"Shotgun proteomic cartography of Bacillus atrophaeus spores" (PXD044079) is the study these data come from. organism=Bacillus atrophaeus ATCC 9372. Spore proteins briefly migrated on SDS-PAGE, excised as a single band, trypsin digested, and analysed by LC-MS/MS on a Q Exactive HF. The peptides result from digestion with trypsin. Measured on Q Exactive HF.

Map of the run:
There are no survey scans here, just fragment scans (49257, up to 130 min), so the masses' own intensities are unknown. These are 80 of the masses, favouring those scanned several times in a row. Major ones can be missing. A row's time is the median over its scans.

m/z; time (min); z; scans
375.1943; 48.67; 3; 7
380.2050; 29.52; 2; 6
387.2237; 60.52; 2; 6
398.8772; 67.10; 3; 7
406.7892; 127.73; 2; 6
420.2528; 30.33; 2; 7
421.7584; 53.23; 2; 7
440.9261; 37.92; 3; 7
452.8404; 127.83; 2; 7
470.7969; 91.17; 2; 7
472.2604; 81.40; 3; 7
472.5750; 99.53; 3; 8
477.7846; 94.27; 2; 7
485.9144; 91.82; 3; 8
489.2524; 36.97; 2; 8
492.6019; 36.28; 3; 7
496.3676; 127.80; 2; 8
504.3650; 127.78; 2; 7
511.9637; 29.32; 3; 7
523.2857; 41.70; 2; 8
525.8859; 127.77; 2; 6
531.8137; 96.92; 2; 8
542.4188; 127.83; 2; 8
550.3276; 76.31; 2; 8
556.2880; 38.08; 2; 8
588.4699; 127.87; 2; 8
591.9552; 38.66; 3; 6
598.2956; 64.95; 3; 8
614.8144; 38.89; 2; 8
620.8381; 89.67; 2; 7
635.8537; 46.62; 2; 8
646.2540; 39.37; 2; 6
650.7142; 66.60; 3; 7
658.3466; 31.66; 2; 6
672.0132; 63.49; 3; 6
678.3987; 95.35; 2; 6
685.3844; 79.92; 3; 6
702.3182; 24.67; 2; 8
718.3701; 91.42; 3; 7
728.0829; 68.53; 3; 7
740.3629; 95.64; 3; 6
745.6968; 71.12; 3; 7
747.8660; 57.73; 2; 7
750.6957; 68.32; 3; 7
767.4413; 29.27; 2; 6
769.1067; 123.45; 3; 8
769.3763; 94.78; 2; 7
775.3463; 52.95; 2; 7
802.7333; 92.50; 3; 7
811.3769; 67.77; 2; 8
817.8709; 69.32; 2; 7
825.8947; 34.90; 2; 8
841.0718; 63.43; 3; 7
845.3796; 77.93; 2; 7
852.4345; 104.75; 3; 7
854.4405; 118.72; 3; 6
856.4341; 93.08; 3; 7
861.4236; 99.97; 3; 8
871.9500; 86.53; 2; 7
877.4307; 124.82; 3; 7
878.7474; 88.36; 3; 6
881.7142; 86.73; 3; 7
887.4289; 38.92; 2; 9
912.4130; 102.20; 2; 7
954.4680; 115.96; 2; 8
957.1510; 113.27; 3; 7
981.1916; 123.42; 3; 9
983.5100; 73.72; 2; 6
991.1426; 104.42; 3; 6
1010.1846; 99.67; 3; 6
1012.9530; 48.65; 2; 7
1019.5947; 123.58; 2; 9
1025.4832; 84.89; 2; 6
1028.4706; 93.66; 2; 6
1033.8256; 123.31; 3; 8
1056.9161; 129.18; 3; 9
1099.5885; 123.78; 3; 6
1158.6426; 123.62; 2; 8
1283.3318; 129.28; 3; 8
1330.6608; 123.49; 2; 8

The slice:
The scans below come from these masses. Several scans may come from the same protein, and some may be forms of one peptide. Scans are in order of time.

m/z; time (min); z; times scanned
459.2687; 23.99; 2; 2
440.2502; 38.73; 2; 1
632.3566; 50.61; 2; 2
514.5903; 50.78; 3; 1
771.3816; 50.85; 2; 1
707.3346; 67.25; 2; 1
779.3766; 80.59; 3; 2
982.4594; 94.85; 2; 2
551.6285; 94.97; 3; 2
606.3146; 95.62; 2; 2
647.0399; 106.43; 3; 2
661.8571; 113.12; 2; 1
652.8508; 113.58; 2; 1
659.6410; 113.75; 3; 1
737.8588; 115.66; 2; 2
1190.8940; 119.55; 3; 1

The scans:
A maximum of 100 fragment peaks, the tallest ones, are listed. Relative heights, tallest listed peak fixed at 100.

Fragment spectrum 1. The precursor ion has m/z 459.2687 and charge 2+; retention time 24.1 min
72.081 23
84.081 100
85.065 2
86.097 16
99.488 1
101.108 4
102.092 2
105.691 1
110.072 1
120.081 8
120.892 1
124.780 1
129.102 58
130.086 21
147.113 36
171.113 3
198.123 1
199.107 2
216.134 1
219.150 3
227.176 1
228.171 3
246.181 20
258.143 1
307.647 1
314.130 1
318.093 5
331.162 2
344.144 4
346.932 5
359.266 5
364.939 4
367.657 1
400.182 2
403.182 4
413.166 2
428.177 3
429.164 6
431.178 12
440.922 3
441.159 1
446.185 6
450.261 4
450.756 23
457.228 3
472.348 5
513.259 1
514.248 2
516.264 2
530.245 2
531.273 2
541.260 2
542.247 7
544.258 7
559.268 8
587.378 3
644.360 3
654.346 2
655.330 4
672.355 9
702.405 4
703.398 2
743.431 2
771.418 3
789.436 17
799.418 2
Assignment: KSDDIIVK
Estimated probability: 99%
Matched peaks:
K-NH3 immonium 84.081
y1-H2O 129.102
y1 147.113
p-NH3^2+ 450.756
V immonium 72.081
y1-NH3 130.086
y2 246.181
y7 789.436
L/I immonium 86.097
internal SDDI 431.178
b6 672.355
b5 559.268
b5-NH3 542.247
b4 446.185
b4-NH3 429.164
internal SDD 318.093
y3 359.266
y4 472.348
internal DDI 344.144
b6-NH3 655.330
a1 101.108
y6 702.405
p-H2O^2+ 450.261
y2-H2O 228.171
internal DDII 457.228
b7 771.418
a6 644.360
y5 587.378
b4-H2O 428.177
b5-H2O 541.260
a7 743.431
a5 531.273
b2-NH3 199.107
b3 331.162
b6-H2O 654.346
b2-H2O 198.123
b2 216.134
internal II 227.176
b3-NH3 314.130

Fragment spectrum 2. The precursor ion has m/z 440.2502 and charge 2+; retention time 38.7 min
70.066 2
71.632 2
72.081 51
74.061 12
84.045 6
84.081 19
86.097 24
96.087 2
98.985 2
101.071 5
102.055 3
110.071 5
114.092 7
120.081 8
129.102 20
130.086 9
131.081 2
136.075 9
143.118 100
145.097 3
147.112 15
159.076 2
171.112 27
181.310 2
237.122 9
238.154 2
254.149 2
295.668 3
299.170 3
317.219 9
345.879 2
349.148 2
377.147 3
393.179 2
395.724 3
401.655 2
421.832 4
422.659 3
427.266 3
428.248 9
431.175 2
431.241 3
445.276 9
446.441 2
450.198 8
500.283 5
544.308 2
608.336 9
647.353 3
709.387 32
Assignment: AVTYQGIK
Estimated probability: 99%
Matched peaks:
a2 143.118
V immonium 72.081
y6 709.387
b2 171.112
L/I immonium 86.097
y1-H2O 129.102
K-NH3 immonium 84.081
y1 147.112
T immonium 74.061
y4 445.276
y3 317.219
y4-NH3 428.248
Y immonium 136.075
y5 608.336
y1-NH3 130.086
internal TYQG 450.198
Q-NH3 immonium 84.045
Q immonium 101.071
y4-H2O 427.266
internal QGI 299.170
y7-H2O^2+ 395.724
p-H2O^2+ 431.241
internal YQG 349.148
internal TYQ 393.179
b3-H2O 254.149

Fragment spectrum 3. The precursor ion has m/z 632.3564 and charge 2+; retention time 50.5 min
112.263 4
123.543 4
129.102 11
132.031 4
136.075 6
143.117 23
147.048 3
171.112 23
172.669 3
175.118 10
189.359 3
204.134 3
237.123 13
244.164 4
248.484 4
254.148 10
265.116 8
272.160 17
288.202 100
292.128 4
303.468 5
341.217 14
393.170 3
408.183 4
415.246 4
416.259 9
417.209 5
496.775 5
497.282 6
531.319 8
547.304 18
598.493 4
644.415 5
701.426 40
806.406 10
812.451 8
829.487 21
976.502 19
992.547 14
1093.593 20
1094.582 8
Against scan 2, this peptide measures about 384.21 Da heavier. Recurring here: scan 2's b2. Moved by the same mass: that scan's y1 to 531.319 (y4 here), y3 to 701.426 (y6 here), y4 to 829.487 (y7 here), y5 to 992.547 (y8 here), y6 to 1093.593 (y9 here).
Assignment: AVTYQGIKDIR
Estimated probability: 99%
Matched peaks:
y2 288.202
y6 701.426
a2 143.117
b2 171.112
y7 829.487
y9 1093.593
b9 976.502
y9^2+ 547.304
b3 272.160
y8 992.547
internal TY-CO 237.123
y1 175.118
b3-H2O 254.148
internal TY 265.116
y7-NH3 812.451
y4 531.319
Y immonium 136.075
y5 644.415
b4-H2O 417.209
y8^2+ 496.775
y7^2+ 415.246
a3 244.164
internal YQ 292.128

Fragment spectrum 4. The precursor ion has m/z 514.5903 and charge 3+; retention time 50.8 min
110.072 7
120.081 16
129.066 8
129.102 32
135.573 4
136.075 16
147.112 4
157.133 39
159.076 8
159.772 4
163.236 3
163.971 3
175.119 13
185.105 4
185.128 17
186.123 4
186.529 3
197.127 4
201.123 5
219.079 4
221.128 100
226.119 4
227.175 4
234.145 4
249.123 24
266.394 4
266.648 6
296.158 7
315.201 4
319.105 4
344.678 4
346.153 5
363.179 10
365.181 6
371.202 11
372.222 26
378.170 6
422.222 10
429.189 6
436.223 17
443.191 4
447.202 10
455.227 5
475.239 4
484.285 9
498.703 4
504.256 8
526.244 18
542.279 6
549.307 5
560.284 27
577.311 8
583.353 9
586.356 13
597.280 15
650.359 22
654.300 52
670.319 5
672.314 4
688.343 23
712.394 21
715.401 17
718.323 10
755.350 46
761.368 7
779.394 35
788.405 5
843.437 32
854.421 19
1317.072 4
Assignment: KC[+57.0215]GTIQVTGAYGMR
Estimated probability: 99%
Matched peaks:
y6 654.300
y7 755.350
b5 560.284
b6 688.343
y8 854.421
y4 526.244
b8-NH3^2+ 436.223
Y immonium 136.075
y5 597.280
y1 175.119
y3 363.179
b4 447.202
b4-H2O 429.189
b5-H2O 542.279
b3 346.153
b6^2+ 344.678
internal C[+57.0215]GT 319.105
Apparently also in the isolation window: ALMEVLHSK, 2+, precursor 514.28. Ions: y1 147.112, b2 185.128, y2 234.145, y3 371.202, y4 484.285, y5 583.353, y6 712.394, y7 843.437

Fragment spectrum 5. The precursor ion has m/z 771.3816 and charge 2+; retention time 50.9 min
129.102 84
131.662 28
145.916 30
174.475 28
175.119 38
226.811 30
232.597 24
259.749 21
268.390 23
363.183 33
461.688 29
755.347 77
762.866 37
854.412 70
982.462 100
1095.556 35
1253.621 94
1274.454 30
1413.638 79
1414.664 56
Same neutral mass as scan 4, in a different charge state and at about the same time. Recurring here: that scan's y1, y3, y7 and y8.
Assignment: KC[+57.0215]GTIQVTGAYGMR
Estimated probability: 99%
Matched peaks:
y9 982.462
y12 1253.621
y13 1413.638
y7 755.347
y8 854.412
y1 175.119
p-NH3^2+ 762.866
y10 1095.556
y3 363.183

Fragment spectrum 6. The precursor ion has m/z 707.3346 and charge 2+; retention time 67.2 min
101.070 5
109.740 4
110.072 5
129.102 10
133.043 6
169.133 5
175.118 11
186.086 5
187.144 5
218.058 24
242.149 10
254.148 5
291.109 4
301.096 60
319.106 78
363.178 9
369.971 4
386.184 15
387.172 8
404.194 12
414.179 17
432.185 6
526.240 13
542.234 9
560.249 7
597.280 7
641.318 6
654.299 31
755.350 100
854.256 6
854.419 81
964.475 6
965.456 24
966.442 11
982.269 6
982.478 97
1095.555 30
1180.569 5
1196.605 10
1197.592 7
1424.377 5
Against scan 5, the neutral mass is about 128.09 Da lighter. The peaks in common include scan 5's y1, y3, y7, y8, y9 and y10.
Assignment: C[+57.0215]GTIQVTGAYGMR
Estimated probability: 99%
Matched peaks:
y7 755.350
y9 982.478
y8 854.419
b3 319.106
b3-H2O 301.096
y6 654.299
y10 1095.555
b2 218.058
y9-NH3 965.456
b4-H2O 414.179
y4 526.240
a4 404.194
y1 175.118
y11 1196.605
internal IQ 242.149
b5-H2O 542.234
y3 363.178
y5 597.280
b5 560.249
a1 133.043
b4 432.185
y9-H2O 964.475
Q immonium 101.070
a3 291.109

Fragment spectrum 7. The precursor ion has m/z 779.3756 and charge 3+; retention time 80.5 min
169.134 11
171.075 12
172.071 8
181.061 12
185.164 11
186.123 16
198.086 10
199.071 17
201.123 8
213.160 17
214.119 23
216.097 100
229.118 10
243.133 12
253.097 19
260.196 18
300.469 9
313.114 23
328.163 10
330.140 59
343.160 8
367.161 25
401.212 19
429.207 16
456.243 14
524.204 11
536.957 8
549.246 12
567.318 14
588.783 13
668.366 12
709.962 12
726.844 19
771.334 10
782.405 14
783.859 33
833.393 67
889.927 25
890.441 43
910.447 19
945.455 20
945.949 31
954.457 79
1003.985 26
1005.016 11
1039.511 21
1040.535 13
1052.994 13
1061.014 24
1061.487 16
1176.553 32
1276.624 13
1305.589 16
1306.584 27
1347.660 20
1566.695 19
Assignment: TNNVEIVNFEHEQNTGSYLK
Estimated probability: 99%
Matched peaks:
b2 216.097
y16^2+ 954.457
y14^2+ 833.393
b3 330.140
y13^2+ 783.859
y10 1176.553
y16-NH3^2+ 945.949
y17^2+ 1003.985
y15^2+ 889.927
y18^2+ 1061.014
internal NV 214.119
b3-NH3 313.114
y9 1039.511
y16-H2O^2+ 945.455
a4 401.212
y8 910.447
y12^2+ 726.844
y13 1566.695
y2 260.196
b2-NH3 199.071
internal IV 213.160
y11 1305.589
b4 429.207
internal NV-CO 186.123
internal NVEI 456.243
y5 567.318
y7 782.405
y10^2+ 588.783
y6 668.366
internal EI 243.133
internal EHEQ 524.204
internal IV-CO 185.164
b2-H2O 198.086
internal VE 229.118
internal NNV 328.163
internal NVE 343.160
internal VE-CO 201.123

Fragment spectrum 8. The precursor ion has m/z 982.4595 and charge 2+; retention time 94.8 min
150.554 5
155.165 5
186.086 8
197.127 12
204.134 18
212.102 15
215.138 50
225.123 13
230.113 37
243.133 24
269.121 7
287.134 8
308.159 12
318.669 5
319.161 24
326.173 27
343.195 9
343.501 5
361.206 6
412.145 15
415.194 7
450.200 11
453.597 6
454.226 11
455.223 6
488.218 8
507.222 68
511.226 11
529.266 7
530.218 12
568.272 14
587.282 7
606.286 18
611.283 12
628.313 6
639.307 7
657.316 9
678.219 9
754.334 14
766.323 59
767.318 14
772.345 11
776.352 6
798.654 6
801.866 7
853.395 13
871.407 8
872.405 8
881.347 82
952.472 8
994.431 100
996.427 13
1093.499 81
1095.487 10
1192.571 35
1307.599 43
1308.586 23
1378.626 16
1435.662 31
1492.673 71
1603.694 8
Assignment: EITQGGADVVIDC[+57.0215]VGMDGK
Estimated probability: 99%
Matched peaks:
y9 994.431
y8 881.347
y10 1093.499
y15 1492.673
y5 507.222
y7 766.323
a2 215.138
y12 1307.599
internal TQ 230.113
y11 1192.571
y14 1435.662
b3-H2O 326.173
y3 319.161
b2 243.133
y6 606.286
y2 204.134
y13 1378.626
internal TQ-H2O 212.102
b6-H2O 568.272
b8-H2O 754.334
b2-H2O 225.123
b9-H2O 853.395
y4 450.200
b4-H2O 454.226
b8 772.345
b7 657.316
internal ITQ 343.195
y16-NH3 1603.694
b10-H2O 952.472
b9 isotope 872.405
internal TQG 287.134
internal VIDC[+57.0215] 488.218
internal QG 186.086
b9 871.407
b7-H2O 639.307
b5 529.266
y16-H2O^2+ 801.866

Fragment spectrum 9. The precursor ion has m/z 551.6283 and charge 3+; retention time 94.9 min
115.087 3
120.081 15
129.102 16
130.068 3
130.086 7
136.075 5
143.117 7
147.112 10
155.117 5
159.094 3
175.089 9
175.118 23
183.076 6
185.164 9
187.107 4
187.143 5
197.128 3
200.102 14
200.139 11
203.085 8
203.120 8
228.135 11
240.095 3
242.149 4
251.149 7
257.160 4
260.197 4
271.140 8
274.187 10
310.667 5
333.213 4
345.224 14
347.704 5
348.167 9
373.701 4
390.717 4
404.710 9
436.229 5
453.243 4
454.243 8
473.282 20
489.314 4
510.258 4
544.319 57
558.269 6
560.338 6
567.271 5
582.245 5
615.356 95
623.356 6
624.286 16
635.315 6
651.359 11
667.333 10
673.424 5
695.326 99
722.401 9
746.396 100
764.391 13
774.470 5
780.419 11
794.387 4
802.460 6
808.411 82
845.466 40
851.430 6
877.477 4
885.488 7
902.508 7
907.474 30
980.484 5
Assignment: LHGGAMGALVMAAQAVR
Estimated probability: 99%
Matched peaks:
y7 746.396
b8 695.326
y6 615.356
b9 808.411
y5 544.319
y8 845.466
b10 907.474
y1 175.118
y4 473.282
b7 624.286
internal AQ 200.102
y3 345.224
a9 780.419
y2 274.187
a8 667.333
b8^2+ 348.167
b9^2+ 404.710
internal AM-CO 175.089
internal AM 203.085
internal AAQ 271.140
b10^2+ 454.243
b2 251.149
b5 436.229
b6 567.271
y2-NH3 257.160
y7^2+ 373.701
internal GAL 242.149
Apparently also in the isolation window: FRTFVAEELNLSVK, 3+, precursor 551.64. Ions: y1 147.112, y3 333.213, y5 560.338, b5 651.359, y6 673.424, b6 722.401, y7 802.460, b8 980.484

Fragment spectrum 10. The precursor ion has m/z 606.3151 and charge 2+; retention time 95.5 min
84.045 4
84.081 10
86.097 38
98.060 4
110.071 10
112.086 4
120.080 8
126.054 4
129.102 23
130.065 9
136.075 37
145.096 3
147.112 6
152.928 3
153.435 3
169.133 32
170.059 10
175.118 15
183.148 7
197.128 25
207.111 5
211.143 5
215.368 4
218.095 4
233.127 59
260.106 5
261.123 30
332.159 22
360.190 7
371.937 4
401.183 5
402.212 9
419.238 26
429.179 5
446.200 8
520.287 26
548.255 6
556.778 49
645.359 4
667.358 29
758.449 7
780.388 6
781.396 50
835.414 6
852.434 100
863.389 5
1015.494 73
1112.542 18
Assignment: VPYANFTPFR
Estimated probability: 99%
Matched peaks:
y7 852.434
y8 1015.494
internal PY-CO 233.127
y6 781.396
y9^2+ 556.778
Y immonium 136.075
a2 169.133
internal PY 261.123
y5 667.358
y4 520.287
y3 419.238
b2 197.128
internal PYA 332.159
y9 1112.542
y1 175.118
y3-NH3 402.212
internal PYAN 446.200
F immonium 120.080
b3 360.190
y7-NH3 835.414
R-NH3 immonium 112.086

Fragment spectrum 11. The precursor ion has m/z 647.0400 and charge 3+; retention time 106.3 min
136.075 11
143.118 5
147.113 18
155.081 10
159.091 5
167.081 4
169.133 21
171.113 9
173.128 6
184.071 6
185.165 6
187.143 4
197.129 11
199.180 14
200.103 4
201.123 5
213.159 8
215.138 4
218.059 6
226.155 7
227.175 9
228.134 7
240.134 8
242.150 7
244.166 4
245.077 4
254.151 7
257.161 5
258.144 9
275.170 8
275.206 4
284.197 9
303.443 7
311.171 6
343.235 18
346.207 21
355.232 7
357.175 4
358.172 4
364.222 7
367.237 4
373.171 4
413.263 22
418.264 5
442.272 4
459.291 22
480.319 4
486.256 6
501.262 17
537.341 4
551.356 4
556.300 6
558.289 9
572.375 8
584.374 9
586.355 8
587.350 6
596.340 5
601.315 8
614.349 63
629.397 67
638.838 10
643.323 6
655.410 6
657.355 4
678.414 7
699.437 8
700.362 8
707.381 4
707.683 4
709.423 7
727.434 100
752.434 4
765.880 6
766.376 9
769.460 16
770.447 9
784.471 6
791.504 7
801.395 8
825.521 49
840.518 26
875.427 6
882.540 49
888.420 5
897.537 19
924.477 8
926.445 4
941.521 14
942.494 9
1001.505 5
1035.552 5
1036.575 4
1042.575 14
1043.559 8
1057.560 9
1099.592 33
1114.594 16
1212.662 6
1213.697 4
Assignment: KGDTVIILGC[+57.0215]GPVGLLAQK
Estimated probability: 99%
Matched peaks:
b7 727.434
y6 629.397
b6 614.349
y9 882.540
y8 825.521
y11 1099.592
b8 840.518
y4 459.291
y8^2+ 413.263
internal PV-CO 169.133
y3 346.207
b9 897.537
y1 147.113
b5 501.262
b11 1114.594
y15^2+ 769.460
y10 1042.575
internal II-CO 199.180
internal PV 197.129
internal GP 155.081
internal LG 171.113
y2-NH3 258.144
b10 1057.560
internal II 227.175
internal ILG 284.197
y5 572.375
a6 586.355
a7 699.437
y2 275.170
internal VI 213.159
b7^2+ 364.222
b7-H2O 709.423
internal GLLA 355.232
internal GPV 254.151
y12 1212.662
internal TV-CO 173.128
internal VI-CO 185.165
internal GC[+57.0215] 218.059
internal GPVG 311.171
internal TV 201.123
internal LG-CO 143.118
b6-H2O 596.340
y2-H2O 257.161
internal PVGLLA 551.356
internal PVGLL 480.319
y4-NH3 442.272
internal GDTV 373.171
internal AQ 200.103
internal PVGL 367.237

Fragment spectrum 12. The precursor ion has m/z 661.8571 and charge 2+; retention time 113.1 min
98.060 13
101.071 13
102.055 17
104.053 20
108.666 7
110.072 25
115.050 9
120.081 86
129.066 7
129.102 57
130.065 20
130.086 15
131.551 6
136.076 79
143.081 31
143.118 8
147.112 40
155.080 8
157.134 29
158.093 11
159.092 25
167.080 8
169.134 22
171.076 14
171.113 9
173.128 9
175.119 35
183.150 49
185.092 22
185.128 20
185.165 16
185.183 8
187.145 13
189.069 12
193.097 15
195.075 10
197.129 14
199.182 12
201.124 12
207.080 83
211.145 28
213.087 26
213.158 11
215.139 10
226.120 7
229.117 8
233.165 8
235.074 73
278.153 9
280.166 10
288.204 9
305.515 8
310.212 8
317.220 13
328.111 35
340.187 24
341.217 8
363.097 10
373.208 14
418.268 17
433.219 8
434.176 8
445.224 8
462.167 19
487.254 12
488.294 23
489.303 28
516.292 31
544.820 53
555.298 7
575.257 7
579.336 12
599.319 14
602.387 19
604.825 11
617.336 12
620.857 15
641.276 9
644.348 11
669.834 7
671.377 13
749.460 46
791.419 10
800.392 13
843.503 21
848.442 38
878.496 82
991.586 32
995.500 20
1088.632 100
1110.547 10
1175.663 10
Assignment: M[+15.9949]SPLEFLATGLK
Estimated probability: 99%
Matched peaks:
y10 1088.632
F immonium 120.081
a2 207.080
y8 878.496
b2 235.074
y1-H2O 129.102
y10^2+ 544.820
y7 749.460
y1 147.112
y9 991.586
y5 489.303
internal PLE 340.187
M immonium 104.053
y6 602.387
E immonium 102.055
y4 418.268
y1-NH3 130.086
b2-CH4SO 171.076
y3 317.220
internal PLEFLA 671.377
internal PLEF 487.254
y11-H2O^2+ 579.336
y11 1175.663

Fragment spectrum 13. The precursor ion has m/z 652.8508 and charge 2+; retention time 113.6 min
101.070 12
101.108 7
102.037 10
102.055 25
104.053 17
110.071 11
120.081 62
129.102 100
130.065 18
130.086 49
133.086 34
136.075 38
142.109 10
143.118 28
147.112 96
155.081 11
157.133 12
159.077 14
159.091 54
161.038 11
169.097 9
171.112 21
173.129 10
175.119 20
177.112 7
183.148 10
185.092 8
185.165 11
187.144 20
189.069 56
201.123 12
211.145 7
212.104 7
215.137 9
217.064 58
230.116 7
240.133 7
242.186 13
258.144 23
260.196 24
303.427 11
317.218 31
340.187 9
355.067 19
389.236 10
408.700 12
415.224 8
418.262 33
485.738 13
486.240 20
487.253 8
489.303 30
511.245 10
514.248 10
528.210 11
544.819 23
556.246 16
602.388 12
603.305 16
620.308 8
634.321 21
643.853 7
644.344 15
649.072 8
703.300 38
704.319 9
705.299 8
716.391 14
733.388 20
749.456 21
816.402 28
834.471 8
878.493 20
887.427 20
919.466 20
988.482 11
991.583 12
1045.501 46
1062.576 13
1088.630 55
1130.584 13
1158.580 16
Relative to scan 12, this peptide measures about 18.01 Da lighter. Shared peaks include scan 12's y4, y5, y6, y7, y8, y9, y10 and y10^2+. Moved by the same mass: scan 12's b2 to 217.064.
Assignment: M[+15.9949]S[-18.0106]PLEFLATGLK
Estimated probability: 90%
Matched peaks:
y1-H2O 129.102
y1 147.112
F immonium 120.081
b2 217.064
a2 189.069
y10 1088.630
y1-NH3 130.086
b10 1045.501
b6 703.300
y4 418.262
y3 317.218
y5 489.303
b7 816.402
internal GL-CO 143.118
E immonium 102.055
y2 260.196
y10^2+ 544.819
internal GL 171.112
y7 749.456
b8 887.427
y8 878.493
M immonium 104.053
b5 556.246
b11 1158.580
p-NH3^2+ 644.344
internal TG 159.077
a11 1130.584
y2-H2O 242.186
y9 991.583
y6 602.388
b9 988.482
internal PL-CO 183.148
internal PLE 340.187
internal PLEF 487.253
p-H2O^2+ 643.853
K immonium 101.108
internal PL 211.145

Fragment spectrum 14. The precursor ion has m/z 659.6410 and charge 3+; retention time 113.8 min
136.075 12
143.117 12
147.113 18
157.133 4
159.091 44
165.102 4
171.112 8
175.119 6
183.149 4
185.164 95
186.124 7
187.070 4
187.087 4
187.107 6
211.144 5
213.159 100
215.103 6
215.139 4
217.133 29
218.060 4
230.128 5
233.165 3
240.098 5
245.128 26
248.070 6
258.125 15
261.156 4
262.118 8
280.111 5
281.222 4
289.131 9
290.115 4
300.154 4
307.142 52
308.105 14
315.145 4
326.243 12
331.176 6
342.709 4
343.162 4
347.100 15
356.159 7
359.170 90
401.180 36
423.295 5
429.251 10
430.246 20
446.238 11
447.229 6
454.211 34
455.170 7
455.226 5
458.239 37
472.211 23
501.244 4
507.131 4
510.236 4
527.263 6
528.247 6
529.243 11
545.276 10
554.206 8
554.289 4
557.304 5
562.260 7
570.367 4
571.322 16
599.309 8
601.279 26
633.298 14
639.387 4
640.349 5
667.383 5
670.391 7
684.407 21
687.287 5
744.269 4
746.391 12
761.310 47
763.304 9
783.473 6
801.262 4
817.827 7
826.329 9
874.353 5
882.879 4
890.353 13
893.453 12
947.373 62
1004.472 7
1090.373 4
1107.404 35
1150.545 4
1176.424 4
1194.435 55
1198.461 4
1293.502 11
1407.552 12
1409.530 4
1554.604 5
Assignment: VIIPFNVSC[+57.0215]GEC[+57.0215]FFC[+57.0215]K
Estimated probability: 99%
Matched peaks:
b2 213.159
a2 185.164
internal PFN 359.170
y7 947.373
y9 1194.435
y2 307.142
y5 761.310
internal PFNV 458.239
y8 1107.404
y3 454.211
internal PF-CO 217.133
y4 601.279
internal PF 245.128
b6 684.407
y1 147.113
internal C[+57.0215]GE 347.100
internal C[+57.0215]F 308.105
y6 890.353
b3 326.243
y11 1407.552
y10 1293.502
y2-H2O 289.131
y13^2+ 826.329
y8^2+ 554.206
internal FN 262.118
internal C[+57.0215]FF 455.170
y13-NH3^2+ 817.827
internal SC[+57.0215] 248.070
b7 783.473
internal VS 187.107
b4 423.295
b6-NH3 667.383
internal C[+57.0215]F-CO 280.111
internal IP 211.144
y12 1554.604
y9-H2O 1176.424
internal GE 187.070
b5 570.367
y2-NH3 290.115
internal C[+57.0215]GEC[+57.0215] 507.131
y14^2+ 882.879
internal C[+57.0215]G 218.060
y8-NH3 1090.373
internal IP-CO 183.149

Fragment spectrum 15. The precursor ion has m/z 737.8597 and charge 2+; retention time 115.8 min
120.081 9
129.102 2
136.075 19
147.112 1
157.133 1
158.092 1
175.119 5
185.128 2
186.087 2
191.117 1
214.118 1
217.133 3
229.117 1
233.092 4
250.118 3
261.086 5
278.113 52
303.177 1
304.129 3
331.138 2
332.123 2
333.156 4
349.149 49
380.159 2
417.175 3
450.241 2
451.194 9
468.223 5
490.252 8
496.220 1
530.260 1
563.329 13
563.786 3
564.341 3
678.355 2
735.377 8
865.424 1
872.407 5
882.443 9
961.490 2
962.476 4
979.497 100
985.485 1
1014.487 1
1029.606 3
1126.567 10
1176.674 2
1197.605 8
Assignment: YNAFPFGDIFQR
Estimated probability: 99%
Matched peaks:
y8 979.497
b2 278.113
b3 349.149
Y immonium 136.075
y4 563.329
y9 1126.567
y7 882.443
F immonium 120.081
y10 1197.605
y8^2+ 490.252
y6 735.377
b2-NH3 261.086
a4 468.223
y1 175.119
y8-NH3 962.476
internal NAF 333.156
a2 250.118
y9^2+ 563.786
internal PFGD 417.175
b3-H2O 331.138
internal NA 186.087
y3 450.241
b3-NH3 332.123
y5 678.355
y8-H2O 961.490
y1-NH3 158.092
b4 496.220
internal DI 229.117
y7-NH3 865.424
internal PFGDI 530.260
y2 303.177

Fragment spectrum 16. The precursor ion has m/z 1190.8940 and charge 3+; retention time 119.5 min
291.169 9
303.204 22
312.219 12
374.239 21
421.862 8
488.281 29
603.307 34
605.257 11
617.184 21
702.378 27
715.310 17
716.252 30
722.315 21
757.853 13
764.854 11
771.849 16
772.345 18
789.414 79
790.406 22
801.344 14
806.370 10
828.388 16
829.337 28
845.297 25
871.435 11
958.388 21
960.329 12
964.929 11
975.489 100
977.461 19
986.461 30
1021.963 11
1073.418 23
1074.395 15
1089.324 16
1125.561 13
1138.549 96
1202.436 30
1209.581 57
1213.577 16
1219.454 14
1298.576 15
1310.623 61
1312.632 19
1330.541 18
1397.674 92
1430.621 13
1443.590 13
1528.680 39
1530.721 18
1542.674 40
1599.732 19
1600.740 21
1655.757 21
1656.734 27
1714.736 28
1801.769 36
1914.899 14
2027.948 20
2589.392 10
Assignment: IPDDC[+57.0215]EVEDEKLVLLSDAMSTAYWSVDNAGVK picked at isotope +1
Estimated probability: 99%
Matched peaks:
y9 975.489
y10 1138.549
y13 1397.674
y8 789.414
y12 1310.623
y11 1209.581
b13 1542.674
y14 1528.680
y6 603.307
b10 1202.436
internal PDDC[+57.0215]EV 716.252
y5 488.281
b7 829.337
y7 702.378
b9 1073.418
y3 303.204
b8 958.388
y4 374.239
y15 isotope 1600.740
b14 1655.757
b12^2+ 722.315
internal PDDC[+57.0215]E 617.184
y19 2027.948
b17-NH3^2+ 977.461
y15 1599.732
b11 1330.541
b13^2+ isotope 772.345
b13^2+ 771.849
b14^2+ 828.388
a7 801.344
y18 1914.899
y14^2+ 764.854

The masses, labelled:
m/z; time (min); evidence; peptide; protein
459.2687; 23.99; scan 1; KSDDIIVK; Probable NAD alcohol dehydrogenase (A0ABN3Z5W8)
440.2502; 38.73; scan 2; AVTYQGIK; Probable NAD alcohol dehydrogenase (A0ABN3Z5W8)
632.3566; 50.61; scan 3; AVTYQGIKDIR; Probable NAD alcohol dehydrogenase (A0ABN3Z5W8)
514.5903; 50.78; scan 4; KC[+57.0215]GTIQVTGAYGMR; Probable NAD alcohol dehydrogenase (A0ABN3Z5W8)
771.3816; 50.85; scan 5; KC[+57.0215]GTIQVTGAYGMR; Probable NAD alcohol dehydrogenase (A0ABN3Z5W8)
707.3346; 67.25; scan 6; C[+57.0215]GTIQVTGAYGMR; Probable NAD alcohol dehydrogenase (A0ABN3Z5W8)
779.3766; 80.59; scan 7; TNNVEIVNFEHEQNTGSYLK; Probable NAD alcohol dehydrogenase (A0ABN3Z5W8)
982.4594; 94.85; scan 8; EITQGGADVVIDC[+57.0215]VGMDGK; Probable NAD alcohol dehydrogenase (A0ABN3Z5W8)
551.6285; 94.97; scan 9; LHGGAMGALVMAAQAVR; Probable NAD alcohol dehydrogenase (A0ABN3Z5W8)
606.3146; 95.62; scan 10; VPYANFTPFR; Probable NAD alcohol dehydrogenase (A0ABN3Z5W8)
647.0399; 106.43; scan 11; KGDTVIILGC[+57.0215]GPVGLLAQK; Probable NAD alcohol dehydrogenase (A0ABN3Z5W8)
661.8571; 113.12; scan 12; M[+15.9949]SPLEFLATGLK; Probable NAD alcohol dehydrogenase (A0ABN3Z5W8)
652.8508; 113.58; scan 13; M[+15.9949]S[-18.0106]PLEFLATGLK; Probable NAD alcohol dehydrogenase (A0ABN3Z5W8)
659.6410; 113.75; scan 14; VIIPFNVSC[+57.0215]GEC[+57.0215]FFC[+57.0215]K; Probable NAD alcohol dehydrogenase (A0ABN3Z5W8)
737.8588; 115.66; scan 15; YNAFPFGDIFQR; Probable NAD alcohol dehydrogenase (A0ABN3Z5W8)
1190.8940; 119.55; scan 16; IPDDC[+57.0215]EVEDEKLVLLSDAMSTAYWSVDNAGVK picked at isotope +1; Probable NAD alcohol dehydrogenase (A0ABN3Z5W8)

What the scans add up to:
- Scans 1, 2, 3, 4, 5, 6, 7, 8, 9, 10, 11, 12, 13, 14, 15 and 16: 14 peptides of Probable NAD alcohol dehydrogenase (BATR1942_01965, A0ABN3Z5W8). These scans cover residues 3-13, 24-31, 82-97, 136-196 and 222-315 of its 378 residues.